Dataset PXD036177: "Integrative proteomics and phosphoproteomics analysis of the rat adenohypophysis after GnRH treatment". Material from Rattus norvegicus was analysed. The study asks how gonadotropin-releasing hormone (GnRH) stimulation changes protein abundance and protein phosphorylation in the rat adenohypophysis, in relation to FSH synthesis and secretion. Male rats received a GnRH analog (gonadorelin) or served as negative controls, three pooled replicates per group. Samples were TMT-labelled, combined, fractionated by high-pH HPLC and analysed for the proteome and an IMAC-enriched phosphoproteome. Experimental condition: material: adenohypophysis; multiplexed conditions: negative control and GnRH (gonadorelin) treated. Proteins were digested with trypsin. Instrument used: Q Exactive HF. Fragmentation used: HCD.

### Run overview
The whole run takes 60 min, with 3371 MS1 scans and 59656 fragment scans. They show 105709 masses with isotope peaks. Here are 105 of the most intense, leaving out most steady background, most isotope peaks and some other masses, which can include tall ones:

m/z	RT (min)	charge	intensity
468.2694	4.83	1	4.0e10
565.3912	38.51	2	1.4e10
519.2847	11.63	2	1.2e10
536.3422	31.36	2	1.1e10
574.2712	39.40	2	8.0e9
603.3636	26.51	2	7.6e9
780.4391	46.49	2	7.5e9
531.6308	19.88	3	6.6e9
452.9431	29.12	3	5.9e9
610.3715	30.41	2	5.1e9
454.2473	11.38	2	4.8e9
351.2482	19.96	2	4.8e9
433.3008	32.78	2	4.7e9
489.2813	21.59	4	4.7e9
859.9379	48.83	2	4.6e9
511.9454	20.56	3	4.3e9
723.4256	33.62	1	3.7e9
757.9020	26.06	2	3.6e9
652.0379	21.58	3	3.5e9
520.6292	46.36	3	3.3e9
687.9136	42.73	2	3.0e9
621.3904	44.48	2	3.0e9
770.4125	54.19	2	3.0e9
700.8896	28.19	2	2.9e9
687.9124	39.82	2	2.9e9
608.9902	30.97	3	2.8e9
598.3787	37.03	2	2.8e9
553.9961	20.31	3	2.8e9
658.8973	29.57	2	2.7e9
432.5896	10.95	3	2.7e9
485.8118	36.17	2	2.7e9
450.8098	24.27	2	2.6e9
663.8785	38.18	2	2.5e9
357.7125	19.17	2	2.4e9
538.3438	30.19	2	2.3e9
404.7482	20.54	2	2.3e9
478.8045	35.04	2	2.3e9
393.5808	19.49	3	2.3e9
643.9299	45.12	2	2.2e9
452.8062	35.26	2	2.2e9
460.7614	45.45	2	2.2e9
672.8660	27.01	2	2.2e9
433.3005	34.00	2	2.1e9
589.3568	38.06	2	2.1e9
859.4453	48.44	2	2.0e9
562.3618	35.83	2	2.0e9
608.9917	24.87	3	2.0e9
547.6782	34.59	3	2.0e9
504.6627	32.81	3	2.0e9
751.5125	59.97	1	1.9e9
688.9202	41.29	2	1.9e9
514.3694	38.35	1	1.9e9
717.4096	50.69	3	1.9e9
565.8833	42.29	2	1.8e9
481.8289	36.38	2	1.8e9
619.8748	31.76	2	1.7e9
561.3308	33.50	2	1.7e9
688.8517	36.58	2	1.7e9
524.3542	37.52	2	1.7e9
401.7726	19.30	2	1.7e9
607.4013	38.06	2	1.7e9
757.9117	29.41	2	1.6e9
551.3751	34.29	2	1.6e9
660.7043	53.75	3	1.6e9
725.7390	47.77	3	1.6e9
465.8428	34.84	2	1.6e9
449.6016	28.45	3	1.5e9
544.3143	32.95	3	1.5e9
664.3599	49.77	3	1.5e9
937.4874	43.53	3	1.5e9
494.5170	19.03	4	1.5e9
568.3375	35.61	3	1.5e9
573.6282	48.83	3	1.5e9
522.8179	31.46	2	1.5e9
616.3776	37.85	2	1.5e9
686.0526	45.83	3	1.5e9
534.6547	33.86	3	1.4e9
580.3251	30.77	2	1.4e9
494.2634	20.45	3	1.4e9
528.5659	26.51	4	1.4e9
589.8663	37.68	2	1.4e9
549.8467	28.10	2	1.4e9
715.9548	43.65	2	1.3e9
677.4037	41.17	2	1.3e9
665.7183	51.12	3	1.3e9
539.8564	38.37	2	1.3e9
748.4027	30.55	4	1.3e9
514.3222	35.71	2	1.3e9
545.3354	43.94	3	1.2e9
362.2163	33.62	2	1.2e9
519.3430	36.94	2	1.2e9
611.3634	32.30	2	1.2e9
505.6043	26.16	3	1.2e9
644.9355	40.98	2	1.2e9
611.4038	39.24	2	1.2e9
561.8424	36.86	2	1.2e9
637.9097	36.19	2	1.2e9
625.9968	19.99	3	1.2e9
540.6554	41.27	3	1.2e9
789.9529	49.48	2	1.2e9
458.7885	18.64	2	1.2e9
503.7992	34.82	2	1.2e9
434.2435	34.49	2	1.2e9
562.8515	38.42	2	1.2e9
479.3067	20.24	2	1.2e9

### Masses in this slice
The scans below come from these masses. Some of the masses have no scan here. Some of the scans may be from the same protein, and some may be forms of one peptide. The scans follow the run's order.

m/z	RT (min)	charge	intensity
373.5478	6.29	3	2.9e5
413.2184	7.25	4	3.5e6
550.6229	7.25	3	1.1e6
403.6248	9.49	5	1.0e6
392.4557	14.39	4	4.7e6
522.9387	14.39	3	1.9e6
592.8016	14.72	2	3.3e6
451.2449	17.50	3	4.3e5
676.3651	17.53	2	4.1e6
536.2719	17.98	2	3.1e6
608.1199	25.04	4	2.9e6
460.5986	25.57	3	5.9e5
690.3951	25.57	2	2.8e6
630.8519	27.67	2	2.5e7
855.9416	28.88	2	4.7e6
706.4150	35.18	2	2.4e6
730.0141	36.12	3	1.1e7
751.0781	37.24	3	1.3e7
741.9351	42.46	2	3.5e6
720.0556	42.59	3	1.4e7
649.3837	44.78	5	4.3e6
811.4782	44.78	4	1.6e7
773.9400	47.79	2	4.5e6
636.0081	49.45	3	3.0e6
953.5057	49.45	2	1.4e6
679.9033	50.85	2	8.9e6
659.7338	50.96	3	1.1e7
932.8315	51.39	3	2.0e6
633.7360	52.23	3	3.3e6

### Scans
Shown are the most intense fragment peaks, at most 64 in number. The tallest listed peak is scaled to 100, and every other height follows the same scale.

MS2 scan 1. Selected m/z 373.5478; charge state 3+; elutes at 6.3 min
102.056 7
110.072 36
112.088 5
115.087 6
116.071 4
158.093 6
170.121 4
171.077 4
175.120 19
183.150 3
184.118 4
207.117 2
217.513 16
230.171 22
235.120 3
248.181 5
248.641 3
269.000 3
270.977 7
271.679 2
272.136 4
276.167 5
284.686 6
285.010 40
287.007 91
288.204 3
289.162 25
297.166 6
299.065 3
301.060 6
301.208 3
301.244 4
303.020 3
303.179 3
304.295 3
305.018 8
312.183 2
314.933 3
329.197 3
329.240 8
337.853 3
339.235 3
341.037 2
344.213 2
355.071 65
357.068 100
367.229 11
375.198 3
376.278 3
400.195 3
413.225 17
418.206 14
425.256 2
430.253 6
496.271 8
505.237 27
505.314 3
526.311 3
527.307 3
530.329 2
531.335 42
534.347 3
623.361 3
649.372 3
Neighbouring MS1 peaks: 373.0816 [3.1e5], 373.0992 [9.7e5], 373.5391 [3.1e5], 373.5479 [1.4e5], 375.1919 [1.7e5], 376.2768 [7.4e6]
What each peak is:
ion	m/z
y1	175.120
y2	276.167
y3	413.225
y3 2+	207.117
y4	526.311
y5	623.361
y5 2+	312.183
b1	367.229
b1 2+	184.118
b2	496.271
b2 2+	248.641
b3 2+	297.166
y1-NH3	158.093
y5-H2O 2+	303.179
a1	339.235
imm E	102.056
imm H	110.072
imm R-NH3	112.088
cleaved tag	230.171
Likeliest peptide: [TMT6plex]-HEPIHTR
Certainty: confident
Could also be: nothing close
Protein: Zinc finger protein 605 (Zfp605, F1M278)

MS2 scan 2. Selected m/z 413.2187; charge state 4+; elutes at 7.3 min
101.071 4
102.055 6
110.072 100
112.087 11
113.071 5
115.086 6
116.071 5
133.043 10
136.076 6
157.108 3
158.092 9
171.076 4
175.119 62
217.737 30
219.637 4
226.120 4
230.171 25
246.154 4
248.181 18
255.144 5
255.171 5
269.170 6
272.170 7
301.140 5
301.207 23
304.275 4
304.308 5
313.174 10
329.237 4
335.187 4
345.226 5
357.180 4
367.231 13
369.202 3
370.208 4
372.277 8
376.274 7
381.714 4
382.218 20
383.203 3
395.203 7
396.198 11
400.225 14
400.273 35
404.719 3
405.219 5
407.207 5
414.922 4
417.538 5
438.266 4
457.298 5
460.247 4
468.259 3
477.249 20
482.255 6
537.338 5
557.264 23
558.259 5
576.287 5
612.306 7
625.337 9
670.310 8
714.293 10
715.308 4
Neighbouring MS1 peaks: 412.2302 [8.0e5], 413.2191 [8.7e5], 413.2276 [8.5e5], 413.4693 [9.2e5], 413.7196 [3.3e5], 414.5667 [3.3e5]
What each peak is:
ion	m/z
y1	175.119
y2	272.170
y3	400.225
y5	612.306
y8 2+	477.249
y9 2+	557.264
y10 3+	417.538
b1	301.207
b2	400.273
b3	537.338
b3 2+	269.170
y1-H2O	157.108
y1-NH3	158.092
y2-NH3	255.144
y3-H2O	382.218
y3-NH3	383.203
a2	372.277
QP internal	226.120
imm Q	101.071
imm H	110.072
imm R-NH3	112.087
imm C(cam)	133.043
cleaved tag	230.171
Likeliest peptide: [TMT6plex]-AVHC[Carbamidomethyl]GQRPDQPR
Certainty: confident
Could also be: nothing close
Protein: Round spermatid basic protein 1-like (Rsbn1l, A0A8I6AD71)

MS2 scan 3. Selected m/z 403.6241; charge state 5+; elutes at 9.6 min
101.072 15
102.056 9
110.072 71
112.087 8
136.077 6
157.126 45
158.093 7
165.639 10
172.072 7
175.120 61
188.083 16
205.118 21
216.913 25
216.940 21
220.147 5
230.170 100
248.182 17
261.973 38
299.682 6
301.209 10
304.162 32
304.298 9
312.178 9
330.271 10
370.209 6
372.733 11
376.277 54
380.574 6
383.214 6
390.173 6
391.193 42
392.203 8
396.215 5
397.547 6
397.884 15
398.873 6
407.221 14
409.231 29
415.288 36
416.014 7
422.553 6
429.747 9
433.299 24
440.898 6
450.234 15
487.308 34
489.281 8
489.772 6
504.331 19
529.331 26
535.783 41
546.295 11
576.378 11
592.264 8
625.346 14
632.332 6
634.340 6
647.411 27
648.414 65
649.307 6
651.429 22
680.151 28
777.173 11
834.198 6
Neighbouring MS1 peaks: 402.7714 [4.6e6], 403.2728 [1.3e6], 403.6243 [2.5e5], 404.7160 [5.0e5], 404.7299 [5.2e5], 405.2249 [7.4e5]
What each peak is: none made
Likeliest peptide: not identified

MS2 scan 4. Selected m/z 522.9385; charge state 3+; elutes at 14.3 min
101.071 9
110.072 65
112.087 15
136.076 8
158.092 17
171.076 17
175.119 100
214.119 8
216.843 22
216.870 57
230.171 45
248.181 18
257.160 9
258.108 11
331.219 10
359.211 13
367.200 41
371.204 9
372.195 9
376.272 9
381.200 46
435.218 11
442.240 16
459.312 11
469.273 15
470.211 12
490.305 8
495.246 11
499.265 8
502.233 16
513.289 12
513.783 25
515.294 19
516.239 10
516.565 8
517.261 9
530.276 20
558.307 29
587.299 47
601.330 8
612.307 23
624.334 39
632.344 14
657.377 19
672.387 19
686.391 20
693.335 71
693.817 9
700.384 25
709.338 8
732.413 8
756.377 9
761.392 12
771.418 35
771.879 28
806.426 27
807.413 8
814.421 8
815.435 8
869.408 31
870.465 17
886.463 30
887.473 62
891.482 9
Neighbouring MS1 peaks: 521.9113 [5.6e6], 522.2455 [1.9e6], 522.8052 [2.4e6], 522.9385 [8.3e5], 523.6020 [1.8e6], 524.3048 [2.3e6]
What each peak is:
ion	m/z
y1	175.119
y6	693.335
y7	806.426
b4	624.334
b5	761.392
b5 2+	381.200
y1-NH3	158.092
b5-H2O 2+	372.195
p-NH3 3+	517.261
imm Q	101.071
imm H	110.072
imm R-NH3	112.087
cleaved tag	230.171
Likeliest peptide: [TMT6plex]-AHADHIGQGFER
Certainty: fairly confident
Could also be: nothing close
Protein: Round spermatid basic protein 1-like (Rsbn1l, A0A8I6AD71)

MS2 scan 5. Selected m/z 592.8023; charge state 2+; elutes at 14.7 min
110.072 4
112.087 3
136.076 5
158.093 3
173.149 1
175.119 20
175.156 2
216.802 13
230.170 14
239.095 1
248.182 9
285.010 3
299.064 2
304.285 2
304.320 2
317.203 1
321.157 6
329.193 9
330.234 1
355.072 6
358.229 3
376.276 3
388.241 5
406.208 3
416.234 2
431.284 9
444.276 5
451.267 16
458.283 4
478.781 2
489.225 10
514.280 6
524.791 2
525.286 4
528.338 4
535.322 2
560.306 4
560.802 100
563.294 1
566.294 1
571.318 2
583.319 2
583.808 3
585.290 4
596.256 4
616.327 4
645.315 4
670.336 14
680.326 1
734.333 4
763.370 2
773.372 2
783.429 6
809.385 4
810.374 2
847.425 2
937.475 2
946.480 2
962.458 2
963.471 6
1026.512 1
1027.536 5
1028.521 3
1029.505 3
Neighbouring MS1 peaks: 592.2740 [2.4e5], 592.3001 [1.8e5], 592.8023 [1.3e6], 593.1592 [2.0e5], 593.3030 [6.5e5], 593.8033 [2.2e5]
What each peak is:
ion	m/z
y1	175.119
y3	451.267
y4	566.294
b1	358.229
b4	734.333
b5	847.425
y1-NH3	158.093
y2-NH3	321.157
y6-CH4SO	763.370
b4-CH4SO	670.336
b6-CH4SO	946.480
a1	330.234
a2	444.276
p-CH4SO 2+	560.802
imm R-NH3	112.087
imm Y	136.076
cleaved tag	230.170
Likeliest peptide: [TMT6plex]-QNM[Oxidation]DIYR
Certainty: confident
Could also be: nothing close
Protein: RNA-binding protein 5 (Rbm5, B2GV05)

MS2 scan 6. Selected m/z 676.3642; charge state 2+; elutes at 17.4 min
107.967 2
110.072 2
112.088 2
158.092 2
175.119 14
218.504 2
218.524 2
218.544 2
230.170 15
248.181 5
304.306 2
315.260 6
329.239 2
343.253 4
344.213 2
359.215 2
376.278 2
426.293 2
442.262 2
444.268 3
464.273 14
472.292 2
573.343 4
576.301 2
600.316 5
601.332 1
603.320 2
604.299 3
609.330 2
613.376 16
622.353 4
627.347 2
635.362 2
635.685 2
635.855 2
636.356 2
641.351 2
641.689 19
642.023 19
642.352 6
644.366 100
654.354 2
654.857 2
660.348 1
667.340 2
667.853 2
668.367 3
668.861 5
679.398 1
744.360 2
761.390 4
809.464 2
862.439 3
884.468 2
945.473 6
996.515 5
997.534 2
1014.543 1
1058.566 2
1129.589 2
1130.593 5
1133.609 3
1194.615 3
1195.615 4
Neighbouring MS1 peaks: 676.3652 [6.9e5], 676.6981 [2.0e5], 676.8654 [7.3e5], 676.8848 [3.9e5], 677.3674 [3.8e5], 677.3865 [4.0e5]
What each peak is:
ion	m/z
y1	175.119
y5	603.320
y6	660.348
y7	761.390
y8	862.439
b1	343.253
y1-NH3	158.092
y7-NH3	744.360
y9-CH4SO	945.473
b2-CH4SO	426.293
b8-CH4SO	1014.543
a1	315.260
p-CH4SO 2+	644.366
p-NH3 2+	667.853
imm R-NH3	112.088
cleaved tag	230.170
Likeliest peptide: [TMT6plex]-LM[Oxidation]TTGNNTVR
Certainty: fairly confident
Could also be: nothing close
Protein: Ubiquitin-conjugating enzyme E2 Z (Ube2z, Q3B7D1)

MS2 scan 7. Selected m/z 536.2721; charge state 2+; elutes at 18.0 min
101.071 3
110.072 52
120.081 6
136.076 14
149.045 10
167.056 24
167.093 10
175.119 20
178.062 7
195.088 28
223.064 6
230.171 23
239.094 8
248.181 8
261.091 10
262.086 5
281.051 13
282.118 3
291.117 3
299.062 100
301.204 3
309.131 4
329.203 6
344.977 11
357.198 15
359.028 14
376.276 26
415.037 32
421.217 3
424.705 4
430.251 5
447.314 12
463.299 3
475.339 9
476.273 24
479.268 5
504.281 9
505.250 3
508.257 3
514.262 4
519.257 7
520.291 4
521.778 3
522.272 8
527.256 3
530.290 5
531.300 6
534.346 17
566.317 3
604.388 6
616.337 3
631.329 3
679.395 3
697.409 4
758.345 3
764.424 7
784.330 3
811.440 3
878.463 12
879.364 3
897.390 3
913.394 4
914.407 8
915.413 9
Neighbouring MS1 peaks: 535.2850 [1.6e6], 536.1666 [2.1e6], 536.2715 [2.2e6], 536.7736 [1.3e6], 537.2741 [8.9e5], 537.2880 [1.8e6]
What each peak is:
ion	m/z
y1	376.276
y2	447.314
y3	534.346
y4	697.409
b2	261.091
y4-H2O	679.395
imm Y	136.076
cleaved tag	230.171
Likeliest peptide: [Acetyl]-AM[Oxidation]NYSAK[TMT6plex]
Certainty: fairly confident
Could also be: nothing close
Protein: Cell cycle control protein 50A (Tmem30a, Q6AY41)

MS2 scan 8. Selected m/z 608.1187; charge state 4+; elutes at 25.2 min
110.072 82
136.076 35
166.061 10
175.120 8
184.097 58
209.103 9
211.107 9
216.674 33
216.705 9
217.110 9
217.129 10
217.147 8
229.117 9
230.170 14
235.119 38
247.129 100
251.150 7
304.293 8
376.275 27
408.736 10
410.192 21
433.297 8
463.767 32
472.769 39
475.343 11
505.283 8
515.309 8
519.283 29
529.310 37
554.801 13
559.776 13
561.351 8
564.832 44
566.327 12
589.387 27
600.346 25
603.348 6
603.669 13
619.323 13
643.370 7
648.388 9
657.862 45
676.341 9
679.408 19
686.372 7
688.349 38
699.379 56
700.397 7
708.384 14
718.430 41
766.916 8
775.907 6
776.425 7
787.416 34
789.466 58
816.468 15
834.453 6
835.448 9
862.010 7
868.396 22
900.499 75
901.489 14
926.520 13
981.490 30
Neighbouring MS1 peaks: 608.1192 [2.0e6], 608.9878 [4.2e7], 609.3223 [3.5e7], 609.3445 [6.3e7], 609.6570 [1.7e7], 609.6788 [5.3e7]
What each peak is:
ion	m/z
y1	376.275
y12 2+	862.010
b11 3+	561.351
imm H	110.072
cleaved tag	230.170
Likeliest peptide: [TMT6plex]-HVLQPPPK[TMT6plex]PTQPTSSK[TMT6plex]
Certainty: tentative
Could also be: nothing close
Protein: Integrator complex subunit 9 (Ints9, A0A8I6A9P4), if the peptide is right

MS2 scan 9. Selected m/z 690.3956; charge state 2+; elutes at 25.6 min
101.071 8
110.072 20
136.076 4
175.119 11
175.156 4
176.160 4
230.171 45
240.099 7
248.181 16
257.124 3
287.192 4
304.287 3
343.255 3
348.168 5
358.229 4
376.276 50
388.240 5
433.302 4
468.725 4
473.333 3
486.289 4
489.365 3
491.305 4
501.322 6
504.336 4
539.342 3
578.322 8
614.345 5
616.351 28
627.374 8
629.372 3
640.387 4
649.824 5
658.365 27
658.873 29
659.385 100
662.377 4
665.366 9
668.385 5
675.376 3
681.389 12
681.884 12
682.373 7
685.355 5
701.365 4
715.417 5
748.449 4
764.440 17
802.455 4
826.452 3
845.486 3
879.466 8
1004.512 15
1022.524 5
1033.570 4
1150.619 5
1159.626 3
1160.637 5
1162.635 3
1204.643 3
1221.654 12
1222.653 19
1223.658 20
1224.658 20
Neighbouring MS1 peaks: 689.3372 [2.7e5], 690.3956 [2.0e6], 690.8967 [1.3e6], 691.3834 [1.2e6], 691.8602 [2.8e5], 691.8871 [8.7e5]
What each peak is:
ion	m/z
y1	376.276
y2	491.305
y4	665.366
y5	764.440
y6	879.466
b1	287.192
b2	388.240
b3	501.322
b4	616.351
b5	715.417
b6	802.455
b8	1004.512
a3	473.333
p-H2O 2+	681.389
p-NH3 2+	681.884
cleaved tag	230.171
Likeliest peptide: [TMT6plex]-GTIDVSSDK[TMT6plex]
Certainty: confident
Could also be: nothing close
Protein: Leucine-rich repeat-containing protein 41 (Lrrc41, Q5M9H1)

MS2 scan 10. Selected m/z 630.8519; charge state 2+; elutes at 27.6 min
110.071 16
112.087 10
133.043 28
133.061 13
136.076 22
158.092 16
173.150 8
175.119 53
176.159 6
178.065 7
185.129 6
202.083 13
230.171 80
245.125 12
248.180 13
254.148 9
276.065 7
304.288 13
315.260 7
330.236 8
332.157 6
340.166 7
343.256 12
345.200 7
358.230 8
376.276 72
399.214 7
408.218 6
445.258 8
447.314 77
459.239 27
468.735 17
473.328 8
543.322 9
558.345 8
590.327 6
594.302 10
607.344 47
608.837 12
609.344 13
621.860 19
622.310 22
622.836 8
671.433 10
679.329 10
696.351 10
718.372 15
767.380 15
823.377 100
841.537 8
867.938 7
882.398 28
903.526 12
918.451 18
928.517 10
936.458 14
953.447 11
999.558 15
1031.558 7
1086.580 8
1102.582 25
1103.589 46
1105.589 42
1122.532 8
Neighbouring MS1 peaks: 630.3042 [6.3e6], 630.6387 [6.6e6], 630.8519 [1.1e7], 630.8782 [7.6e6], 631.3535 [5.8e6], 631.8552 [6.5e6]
What each peak is:
ion	m/z
y1	175.119
y5	543.322
y8	918.451
b1	343.256
b4	718.372
b6	928.517
b7	999.558
b8	1086.580
y1-NH3	158.092
y2-NH3	245.125
a1	315.260
imm R-NH3	112.087
imm C(cam)	133.043
cleaved tag	230.171
Likeliest peptide: [TMT6plex]-LC[Carbamidomethyl]NTPLASR
Certainty: fairly confident
Could also be: nothing close
Protein: Zinc finger protein-like 1 (Zfpl1, A6HZD4)

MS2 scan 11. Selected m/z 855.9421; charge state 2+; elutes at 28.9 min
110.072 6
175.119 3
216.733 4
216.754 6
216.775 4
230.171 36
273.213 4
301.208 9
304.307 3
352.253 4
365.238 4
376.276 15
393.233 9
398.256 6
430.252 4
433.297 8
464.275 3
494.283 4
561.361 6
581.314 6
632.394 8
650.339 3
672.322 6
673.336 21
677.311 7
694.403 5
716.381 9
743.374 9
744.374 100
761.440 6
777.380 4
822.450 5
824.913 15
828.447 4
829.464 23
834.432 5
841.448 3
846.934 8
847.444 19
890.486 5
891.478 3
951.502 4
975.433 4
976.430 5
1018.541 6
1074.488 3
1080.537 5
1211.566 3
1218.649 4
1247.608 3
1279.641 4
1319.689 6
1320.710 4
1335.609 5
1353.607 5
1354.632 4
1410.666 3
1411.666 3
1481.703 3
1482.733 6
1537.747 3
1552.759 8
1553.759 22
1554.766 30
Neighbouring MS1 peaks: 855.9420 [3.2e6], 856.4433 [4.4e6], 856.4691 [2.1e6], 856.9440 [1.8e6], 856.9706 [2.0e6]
What each peak is:
ion	m/z
y1	376.276
y5	834.432
y9	1247.608
y10	1410.666
b1	301.208
b2	464.275
b4	650.339
b10	1335.609
b8-NH3	1080.537
a1	273.213
p-H2O 2+	846.934
cleaved tag	230.171
y10 iso1	1411.666
Likeliest peptide: [TMT6plex]-AYGENIGYSEK[TMT6plex] and a sodium ion in place of a proton (+21.982 Da), position not fixed by the fragments
Certainty: tentative
Could also be: nothing close
Protein: Sodium/potassium-transporting ATPase subunit beta-1 (Atp1b1, P07340), if the peptide is right

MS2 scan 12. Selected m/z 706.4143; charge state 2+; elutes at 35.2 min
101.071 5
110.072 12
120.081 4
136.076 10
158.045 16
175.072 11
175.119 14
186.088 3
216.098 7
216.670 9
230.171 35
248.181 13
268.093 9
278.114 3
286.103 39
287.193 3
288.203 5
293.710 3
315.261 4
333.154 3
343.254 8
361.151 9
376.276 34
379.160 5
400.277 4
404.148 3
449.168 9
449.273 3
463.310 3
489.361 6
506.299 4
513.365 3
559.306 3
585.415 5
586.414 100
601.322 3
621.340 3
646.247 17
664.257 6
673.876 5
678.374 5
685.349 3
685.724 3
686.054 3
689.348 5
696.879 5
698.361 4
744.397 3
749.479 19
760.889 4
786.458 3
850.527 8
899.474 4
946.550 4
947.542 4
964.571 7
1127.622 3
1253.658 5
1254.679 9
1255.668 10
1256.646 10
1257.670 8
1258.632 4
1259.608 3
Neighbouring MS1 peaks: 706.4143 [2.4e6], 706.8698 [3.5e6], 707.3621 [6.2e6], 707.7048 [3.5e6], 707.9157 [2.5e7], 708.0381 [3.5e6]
What each peak is:
ion	m/z
y1	376.276
y2	463.310
y6	899.474
b1	343.254
b2	400.277
b3	513.365
a1	315.261
imm F	120.081
cleaved tag	230.171
Likeliest peptide: [TMT6plex]-IGLSSFDSK[TMT6plex]
Certainty: tentative
Could also be: nothing close
Protein: Tubby-like protein (Tulp3, F1M656), if the peptide is right

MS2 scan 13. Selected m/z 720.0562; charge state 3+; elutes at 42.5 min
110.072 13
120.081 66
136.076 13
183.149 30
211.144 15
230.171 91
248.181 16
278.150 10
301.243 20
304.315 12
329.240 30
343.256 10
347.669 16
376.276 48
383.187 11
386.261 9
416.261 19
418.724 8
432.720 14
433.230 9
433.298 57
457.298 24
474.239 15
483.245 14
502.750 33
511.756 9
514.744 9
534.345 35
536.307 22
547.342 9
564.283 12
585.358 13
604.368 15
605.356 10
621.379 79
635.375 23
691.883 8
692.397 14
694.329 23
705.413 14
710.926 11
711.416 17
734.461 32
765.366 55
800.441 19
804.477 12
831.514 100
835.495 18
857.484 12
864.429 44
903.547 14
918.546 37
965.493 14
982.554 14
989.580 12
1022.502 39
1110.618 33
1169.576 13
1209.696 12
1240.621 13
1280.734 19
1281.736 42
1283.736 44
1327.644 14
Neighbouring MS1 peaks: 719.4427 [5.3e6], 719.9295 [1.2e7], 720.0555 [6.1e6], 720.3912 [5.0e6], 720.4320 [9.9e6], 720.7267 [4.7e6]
What each peak is:
ion	m/z
y1	376.276
y2	433.298
y3	534.345
y4	621.379
y5	734.461
y6	831.514
y6 2+	416.261
y7	918.546
y8	989.580
b4	694.329
b5	765.366
b6	864.429
b8	1022.502
b9	1169.576
b10	1240.621
b11	1327.644
b6-CH4SO	800.441
PL-CO internal	183.149
PL internal	211.144
imm F	120.081
cleaved tag	230.171
Likeliest peptide: [TMT6plex]-TTDM[Oxidation]AVTGFASPLSTGK[TMT6plex]
Certainty: confident
Could also be: nothing close
Protein: Collagen alpha-1(XV) chain (Col15a1, A6IJD5)
Probably mixed in: [TMT6plex]-VGAFTVVC[Carbamidomethyl]K[TMT6plex] [z=2] - b2 386.261, b3 457.298, y2 536.307, b4 604.368, y3 635.375, b5 705.413, y5 835.495, b7 903.547, y6 982.554, y8 1110.618

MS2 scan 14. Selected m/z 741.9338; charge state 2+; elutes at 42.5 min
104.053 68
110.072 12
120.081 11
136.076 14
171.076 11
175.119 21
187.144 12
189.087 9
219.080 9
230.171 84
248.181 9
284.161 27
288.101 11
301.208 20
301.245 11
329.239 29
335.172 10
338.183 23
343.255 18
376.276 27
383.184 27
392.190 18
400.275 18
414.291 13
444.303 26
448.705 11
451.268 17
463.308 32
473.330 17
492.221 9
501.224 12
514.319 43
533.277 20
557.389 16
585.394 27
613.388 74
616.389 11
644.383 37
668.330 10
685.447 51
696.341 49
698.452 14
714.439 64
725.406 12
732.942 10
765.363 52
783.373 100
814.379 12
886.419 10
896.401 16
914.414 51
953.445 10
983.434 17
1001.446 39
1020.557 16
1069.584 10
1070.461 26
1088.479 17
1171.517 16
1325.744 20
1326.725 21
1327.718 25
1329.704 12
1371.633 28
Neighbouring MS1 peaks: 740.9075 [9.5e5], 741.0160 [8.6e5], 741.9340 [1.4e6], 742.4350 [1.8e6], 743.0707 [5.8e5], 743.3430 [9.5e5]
What each peak is:
ion	m/z
y1	376.276
y2	463.308
y4	725.406
b1	301.208
b2	414.291
b8	1020.557
imm F	120.081
cleaved tag	230.171
Likeliest peptide: [TMT6plex]-AIGLSSFDSK[TMT6plex]
Certainty: leaning
Could also be: nothing close
Protein: Tubby-like protein (Tulp3, F1M656), if the peptide is right

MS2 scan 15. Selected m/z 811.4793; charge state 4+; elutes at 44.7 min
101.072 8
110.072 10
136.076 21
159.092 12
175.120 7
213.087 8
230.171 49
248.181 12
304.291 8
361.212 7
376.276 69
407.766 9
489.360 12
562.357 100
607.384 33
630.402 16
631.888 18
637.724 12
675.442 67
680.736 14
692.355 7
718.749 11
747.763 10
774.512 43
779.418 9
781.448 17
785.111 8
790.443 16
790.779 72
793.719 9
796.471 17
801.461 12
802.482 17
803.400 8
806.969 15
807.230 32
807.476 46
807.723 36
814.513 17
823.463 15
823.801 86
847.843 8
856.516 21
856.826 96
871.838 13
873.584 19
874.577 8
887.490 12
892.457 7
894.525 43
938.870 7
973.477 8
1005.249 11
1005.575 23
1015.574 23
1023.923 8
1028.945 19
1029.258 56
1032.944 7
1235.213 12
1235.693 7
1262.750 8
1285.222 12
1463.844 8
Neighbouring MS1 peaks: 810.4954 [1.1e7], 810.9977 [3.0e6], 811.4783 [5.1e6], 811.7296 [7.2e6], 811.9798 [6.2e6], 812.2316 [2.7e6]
What each peak is:
ion	m/z
y1	376.276
y2	562.357
y3	675.442
y4	774.512
y5	873.584
y13 2+	1015.574
y14 3+	796.471
y16 3+	871.838
y19 2+	1463.844
b4	630.402
b7 2+	607.384
b11 3+	637.724
b12 3+	680.736
b13 3+	718.749
b14 3+	747.763
b15 3+	790.779
b16 2+	1235.213
b16 3+	823.801
b17 3+	856.826
b18 3+	894.525
p-H2O 4+	806.969
p-NH3 4+	807.230
imm W	159.092
cleaved tag	230.171
p-NH3 4+ iso1	807.476
p-NH3 4+ iso2	807.723
Likeliest peptide: [TMT6plex]-SLSLPEK[TMT6plex]PNK[TMT6plex]EENSEVVIWK[TMT6plex]
Certainty: confident
Could also be: nothing close
Protein: Sulfhydryl oxidase (Qsox2, D3ZP13)

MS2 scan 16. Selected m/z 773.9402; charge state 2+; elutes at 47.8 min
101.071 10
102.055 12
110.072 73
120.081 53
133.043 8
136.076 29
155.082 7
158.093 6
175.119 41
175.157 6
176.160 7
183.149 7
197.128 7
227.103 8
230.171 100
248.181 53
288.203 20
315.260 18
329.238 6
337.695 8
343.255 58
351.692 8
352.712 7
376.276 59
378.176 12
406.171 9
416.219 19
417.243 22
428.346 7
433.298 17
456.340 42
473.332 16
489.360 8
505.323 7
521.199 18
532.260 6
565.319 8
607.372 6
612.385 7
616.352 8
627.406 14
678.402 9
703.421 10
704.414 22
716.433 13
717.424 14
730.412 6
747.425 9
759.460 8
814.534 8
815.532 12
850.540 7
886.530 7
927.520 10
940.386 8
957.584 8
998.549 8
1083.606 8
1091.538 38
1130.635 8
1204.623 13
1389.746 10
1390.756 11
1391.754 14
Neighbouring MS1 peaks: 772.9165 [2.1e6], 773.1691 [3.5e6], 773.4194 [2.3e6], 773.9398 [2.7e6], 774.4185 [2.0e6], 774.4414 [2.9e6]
What each peak is:
ion	m/z
y1	175.119
y2	288.203
y3	417.243
y7 2+	416.219
y9	1091.538
y10	1204.623
b1	343.255
b2	456.340
b5	815.532
b8	1130.635
y1-NH3	158.093
a1	315.260
a2	428.346
imm E	102.055
imm Y	136.076
cleaved tag	230.171
Likeliest peptide: [TMT6plex]-LLPYVAEDELR
Certainty: confident
Could also be: nothing close
Protein: Platelet glycoprotein Ib beta chain (Gp1bb, Q9JJM7)

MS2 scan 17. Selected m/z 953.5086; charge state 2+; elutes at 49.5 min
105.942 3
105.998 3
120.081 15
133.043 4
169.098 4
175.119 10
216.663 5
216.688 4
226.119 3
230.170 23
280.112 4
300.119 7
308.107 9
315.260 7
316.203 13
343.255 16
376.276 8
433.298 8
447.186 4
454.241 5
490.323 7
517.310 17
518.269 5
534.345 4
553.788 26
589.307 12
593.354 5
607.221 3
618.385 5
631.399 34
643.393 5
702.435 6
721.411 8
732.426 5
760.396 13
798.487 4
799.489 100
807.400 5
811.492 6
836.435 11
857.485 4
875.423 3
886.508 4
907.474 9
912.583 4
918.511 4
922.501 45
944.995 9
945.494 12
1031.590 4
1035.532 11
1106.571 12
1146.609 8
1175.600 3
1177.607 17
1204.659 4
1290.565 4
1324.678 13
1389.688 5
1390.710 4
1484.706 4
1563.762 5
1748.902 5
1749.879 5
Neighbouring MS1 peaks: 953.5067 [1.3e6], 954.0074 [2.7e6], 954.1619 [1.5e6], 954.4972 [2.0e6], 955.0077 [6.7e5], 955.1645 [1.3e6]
What each peak is:
ion	m/z
y1	175.119
y5	517.310
y7	760.396
y8	875.423
y13	1563.762
b1	343.255
b2	490.323
b3	618.385
b4	732.426
b5	918.511
b6	1031.590
b7	1146.609
a1	315.260
p-NH3 2+	944.995
imm F	120.081
cleaved tag	230.170
p-NH3 2+ iso1	945.494
Likeliest peptide: [TMT6plex]-LFQNWLDQDAVTAR
Certainty: confident
Could also be: nothing close
Protein: Leucine-rich repeat-containing protein 41 (Lrrc41, Q5M9H1)

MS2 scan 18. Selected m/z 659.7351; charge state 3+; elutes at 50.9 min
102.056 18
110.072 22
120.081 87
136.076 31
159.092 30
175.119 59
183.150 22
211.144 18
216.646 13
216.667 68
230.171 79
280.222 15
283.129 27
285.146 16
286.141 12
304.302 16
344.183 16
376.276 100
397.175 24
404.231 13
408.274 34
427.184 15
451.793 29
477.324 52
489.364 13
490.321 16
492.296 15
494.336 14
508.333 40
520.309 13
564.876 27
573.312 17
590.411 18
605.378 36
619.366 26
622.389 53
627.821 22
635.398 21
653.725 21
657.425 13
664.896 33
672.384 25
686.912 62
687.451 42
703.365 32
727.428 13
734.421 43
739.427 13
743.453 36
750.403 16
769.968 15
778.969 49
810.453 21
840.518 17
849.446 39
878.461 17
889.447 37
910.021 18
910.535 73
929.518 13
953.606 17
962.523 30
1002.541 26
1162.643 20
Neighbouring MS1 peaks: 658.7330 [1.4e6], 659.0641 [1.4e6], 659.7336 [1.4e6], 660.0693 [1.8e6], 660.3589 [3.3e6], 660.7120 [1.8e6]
What each peak is:
ion	m/z
y1	175.119
y4	492.296
y5	605.378
y6	734.421
y7	849.446
y8	962.523
y10	1162.643
b3 2+	408.274
b4 2+	451.793
b5 2+	508.333
b6 2+	564.876
b7 2+	622.389
b8 2+	686.912
b9 2+	743.453
b10 2+	778.969
y3-NH3	404.231
y10-NH3 2+	573.312
b10-H2O 2+	769.968
p-H2O 3+	653.725
imm E	102.056
imm F	120.081
cleaved tag	230.171
Likeliest peptide: [TMT6plex]-K[TMT6plex]VESLLDELAFVR
Certainty: confident
Could also be: nothing close
Protein: Alpha-internexin (Ina, P23565)

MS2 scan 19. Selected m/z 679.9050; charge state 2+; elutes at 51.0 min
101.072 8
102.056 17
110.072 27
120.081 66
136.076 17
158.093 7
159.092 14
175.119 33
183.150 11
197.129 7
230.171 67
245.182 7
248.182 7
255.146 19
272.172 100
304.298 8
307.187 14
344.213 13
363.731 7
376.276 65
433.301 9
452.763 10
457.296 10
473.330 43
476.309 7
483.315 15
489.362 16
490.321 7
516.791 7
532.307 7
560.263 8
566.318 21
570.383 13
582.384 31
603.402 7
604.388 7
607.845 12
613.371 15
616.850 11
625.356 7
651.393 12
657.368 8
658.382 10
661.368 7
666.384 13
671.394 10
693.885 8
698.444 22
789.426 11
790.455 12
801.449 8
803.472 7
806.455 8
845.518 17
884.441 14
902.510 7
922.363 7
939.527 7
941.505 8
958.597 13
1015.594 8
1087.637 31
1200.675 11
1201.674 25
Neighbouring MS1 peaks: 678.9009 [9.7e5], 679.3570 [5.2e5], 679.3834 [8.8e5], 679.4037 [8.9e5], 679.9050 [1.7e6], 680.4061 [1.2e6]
What each peak is:
ion	m/z
y1	175.119
y2	272.172
y5	661.368
y6	789.426
y7	902.510
y8	1015.594
b1	344.213
b2	457.296
b3	570.383
b4	698.444
b5	845.518
b6	958.597
b7	1087.637
y1-NH3	158.093
y2-NH3	255.146
p-NH3 2+	671.394
imm Q	101.072
imm E	102.056
imm F	120.081
cleaved tag	230.171
Likeliest peptide: [TMT6plex]-NLLQFLEPR
Certainty: confident
Could also be: nothing close
Protein: Hexosyltransferase (B3gnt9, A0ABK0L351)

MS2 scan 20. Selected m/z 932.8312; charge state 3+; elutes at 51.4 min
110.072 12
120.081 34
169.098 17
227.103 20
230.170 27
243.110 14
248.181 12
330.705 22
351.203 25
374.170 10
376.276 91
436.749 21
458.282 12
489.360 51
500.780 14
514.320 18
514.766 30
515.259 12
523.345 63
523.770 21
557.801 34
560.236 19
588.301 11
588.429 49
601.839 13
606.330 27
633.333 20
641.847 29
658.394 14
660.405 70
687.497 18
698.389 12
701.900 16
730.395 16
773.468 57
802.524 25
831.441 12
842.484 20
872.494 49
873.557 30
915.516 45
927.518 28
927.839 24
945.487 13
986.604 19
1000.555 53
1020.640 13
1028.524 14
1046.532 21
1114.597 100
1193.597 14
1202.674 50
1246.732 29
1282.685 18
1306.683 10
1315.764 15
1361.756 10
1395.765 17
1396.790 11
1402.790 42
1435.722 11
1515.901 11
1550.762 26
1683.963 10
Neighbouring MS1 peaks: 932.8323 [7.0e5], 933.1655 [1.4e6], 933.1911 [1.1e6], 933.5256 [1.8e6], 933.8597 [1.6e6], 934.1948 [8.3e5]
What each peak is:
ion	m/z
y1	376.276
y2	489.360
y3	588.429
y4	687.497
y5	802.524
y6	873.557
y7	1020.640
y9	1246.732
y10	1361.756
b3	514.320
b5	730.395
b6	831.441
b7	945.487
b8	1046.532
b9	1193.597
b10	1306.683
b11	1435.722
b12	1550.762
b8-H2O	1028.524
PEF internal	374.170
PEFAD internal	560.236
imm F	120.081
cleaved tag	230.170
Likeliest peptide: [TMT6plex]-NAVSETNTFLEDPEFADVVLK[TMT6plex]
Certainty: confident
Could also be: nothing close
Protein: Phosphatidylinositol 4-kinase type 2-beta (Pi4k2b, Q5XIL2)
Probably mixed in: [TMT6plex]-VELSDVQNPAISISENVLHFK[TMT6plex] [z=3] - b2 458.282, y2 523.345, b4 658.394, y3 660.405, b6 872.494, y6 986.604, b7 1000.555, b8 1114.597, y8 1202.674, b10 1282.685, y9 1315.764, b11 1395.765, y10 1402.790, y13 1683.963

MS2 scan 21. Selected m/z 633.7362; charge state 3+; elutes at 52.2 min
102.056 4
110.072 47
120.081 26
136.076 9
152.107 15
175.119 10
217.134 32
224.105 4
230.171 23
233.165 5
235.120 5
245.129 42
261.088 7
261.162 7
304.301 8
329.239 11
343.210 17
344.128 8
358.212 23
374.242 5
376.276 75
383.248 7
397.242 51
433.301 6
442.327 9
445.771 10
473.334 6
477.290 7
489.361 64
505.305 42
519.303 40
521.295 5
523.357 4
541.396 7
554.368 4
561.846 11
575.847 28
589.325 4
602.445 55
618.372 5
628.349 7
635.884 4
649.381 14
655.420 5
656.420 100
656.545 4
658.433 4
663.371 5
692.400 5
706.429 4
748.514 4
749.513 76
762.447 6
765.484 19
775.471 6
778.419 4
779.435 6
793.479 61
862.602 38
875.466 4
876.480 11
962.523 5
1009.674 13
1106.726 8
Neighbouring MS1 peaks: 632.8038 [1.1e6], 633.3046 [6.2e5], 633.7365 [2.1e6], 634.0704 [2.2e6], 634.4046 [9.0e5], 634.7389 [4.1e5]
What each peak is:
ion	m/z
y1	376.276
y2	489.361
y3	602.445
y4	749.513
y5	862.602
y6	1009.674
y7	1106.726
b1	329.239
b2	442.327
b3	541.396
b4	656.420
b5	793.479
b5 2+	397.242
b6 2+	445.771
b7 2+	519.303
b8 2+	575.847
b9 2+	649.381
b5-H2O	775.471
a5	765.484
PF-CO internal	217.134
FL-CO internal	233.165
HP internal	235.120
PF internal	245.129
FL internal	261.162
PFL internal	358.212
LFL internal	374.242
imm H	110.072
imm F	120.081
cleaved tag	230.171
Likeliest peptide: [TMT6plex]-VIVDHPFLFLIK[TMT6plex]
Certainty: confident
Could also be: nothing close
Protein: Neuroserpin (Serpini1, Q9JLD2)

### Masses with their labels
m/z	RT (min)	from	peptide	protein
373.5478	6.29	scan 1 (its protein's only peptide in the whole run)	[TMT6plex]-HEPIHTR	Zfp605 (rests on one peptide)
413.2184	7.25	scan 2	[TMT6plex]-AVHC[Carbamidomethyl]GQRPDQPR	Rsbn1l
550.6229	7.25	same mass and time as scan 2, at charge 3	[TMT6plex]-AVHC[Carbamidomethyl]GQRPDQPR	Rsbn1l
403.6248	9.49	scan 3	unassigned	-
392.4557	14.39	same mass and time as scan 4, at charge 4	[TMT6plex]-AHADHIGQGFER	Rsbn1l
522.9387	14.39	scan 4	[TMT6plex]-AHADHIGQGFER	Rsbn1l
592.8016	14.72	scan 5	[TMT6plex]-QNM[Oxidation]DIYR	Rbm5
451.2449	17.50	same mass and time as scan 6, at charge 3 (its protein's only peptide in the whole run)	[TMT6plex]-LM[Oxidation]TTGNNTVR	Ube2z (rests on one peptide)
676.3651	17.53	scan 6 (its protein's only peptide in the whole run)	[TMT6plex]-LM[Oxidation]TTGNNTVR	Ube2z (rests on one peptide)
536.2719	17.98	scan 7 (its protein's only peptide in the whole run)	[Acetyl]-AM[Oxidation]NYSAK[TMT6plex]	Tmem30a (rests on one peptide)
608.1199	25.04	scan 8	[TMT6plex]-HVLQPPPK[TMT6plex]PTQPTSSK[TMT6plex] (uncertain)	Ints9, if the peptide is right
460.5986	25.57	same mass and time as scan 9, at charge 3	[TMT6plex]-GTIDVSSDK[TMT6plex]	Lrrc41
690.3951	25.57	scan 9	[TMT6plex]-GTIDVSSDK[TMT6plex]	Lrrc41
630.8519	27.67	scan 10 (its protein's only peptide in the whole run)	[TMT6plex]-LC[Carbamidomethyl]NTPLASR	Zfpl1 (rests on one peptide)
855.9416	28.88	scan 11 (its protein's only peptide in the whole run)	[TMT6plex]-AYGENIGYSEK[TMT6plex] with a sodium ion in place of a proton (+21.982 Da); the site is not settled (only a guess)	Atp1b1, if the peptide is right (rests on one peptide)
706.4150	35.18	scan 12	[TMT6plex]-IGLSSFDSK[TMT6plex] (uncertain)	Tulp3, if the peptide is right
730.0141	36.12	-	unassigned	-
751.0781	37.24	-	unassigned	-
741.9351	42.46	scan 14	[TMT6plex]-AIGLSSFDSK[TMT6plex] (uncertain)	Tulp3, if the peptide is right
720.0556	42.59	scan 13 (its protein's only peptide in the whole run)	[TMT6plex]-TTDM[Oxidation]AVTGFASPLSTGK[TMT6plex]	Col15a1 (rests on one peptide)
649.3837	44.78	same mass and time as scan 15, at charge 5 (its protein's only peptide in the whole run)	[TMT6plex]-SLSLPEK[TMT6plex]PNK[TMT6plex]EENSEVVIWK[TMT6plex]	Qsox2 (rests on one peptide)
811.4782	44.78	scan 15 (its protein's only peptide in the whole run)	[TMT6plex]-SLSLPEK[TMT6plex]PNK[TMT6plex]EENSEVVIWK[TMT6plex]	Qsox2 (rests on one peptide)
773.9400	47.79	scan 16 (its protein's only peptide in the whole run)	[TMT6plex]-LLPYVAEDELR	Gp1bb (rests on one peptide)
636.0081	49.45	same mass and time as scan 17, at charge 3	[TMT6plex]-LFQNWLDQDAVTAR	Lrrc41
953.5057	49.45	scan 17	[TMT6plex]-LFQNWLDQDAVTAR	Lrrc41
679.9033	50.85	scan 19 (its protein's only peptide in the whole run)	[TMT6plex]-NLLQFLEPR	B3gnt9 (rests on one peptide)
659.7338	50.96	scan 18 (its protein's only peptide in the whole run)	[TMT6plex]-K[TMT6plex]VESLLDELAFVR	Ina (rests on one peptide)
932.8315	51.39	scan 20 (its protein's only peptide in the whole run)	[TMT6plex]-NAVSETNTFLEDPEFADVVLK[TMT6plex]	Pi4k2b (rests on one peptide)
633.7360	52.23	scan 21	[TMT6plex]-VIVDHPFLFLIK[TMT6plex]	Serpini1

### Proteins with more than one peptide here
- Scans 2 and 4: 2 peptides of Round spermatid basic protein 1-like (Rsbn1l, A0A8I6AD71). These scans cover residues 580-591 and 602-613 of its 849 residues.
- Scans 9 and 17: 2 peptides of Leucine-rich repeat-containing protein 41 (Lrrc41, Q5M9H1). These scans cover residues 139-147 and 765-778 of its 808 residues.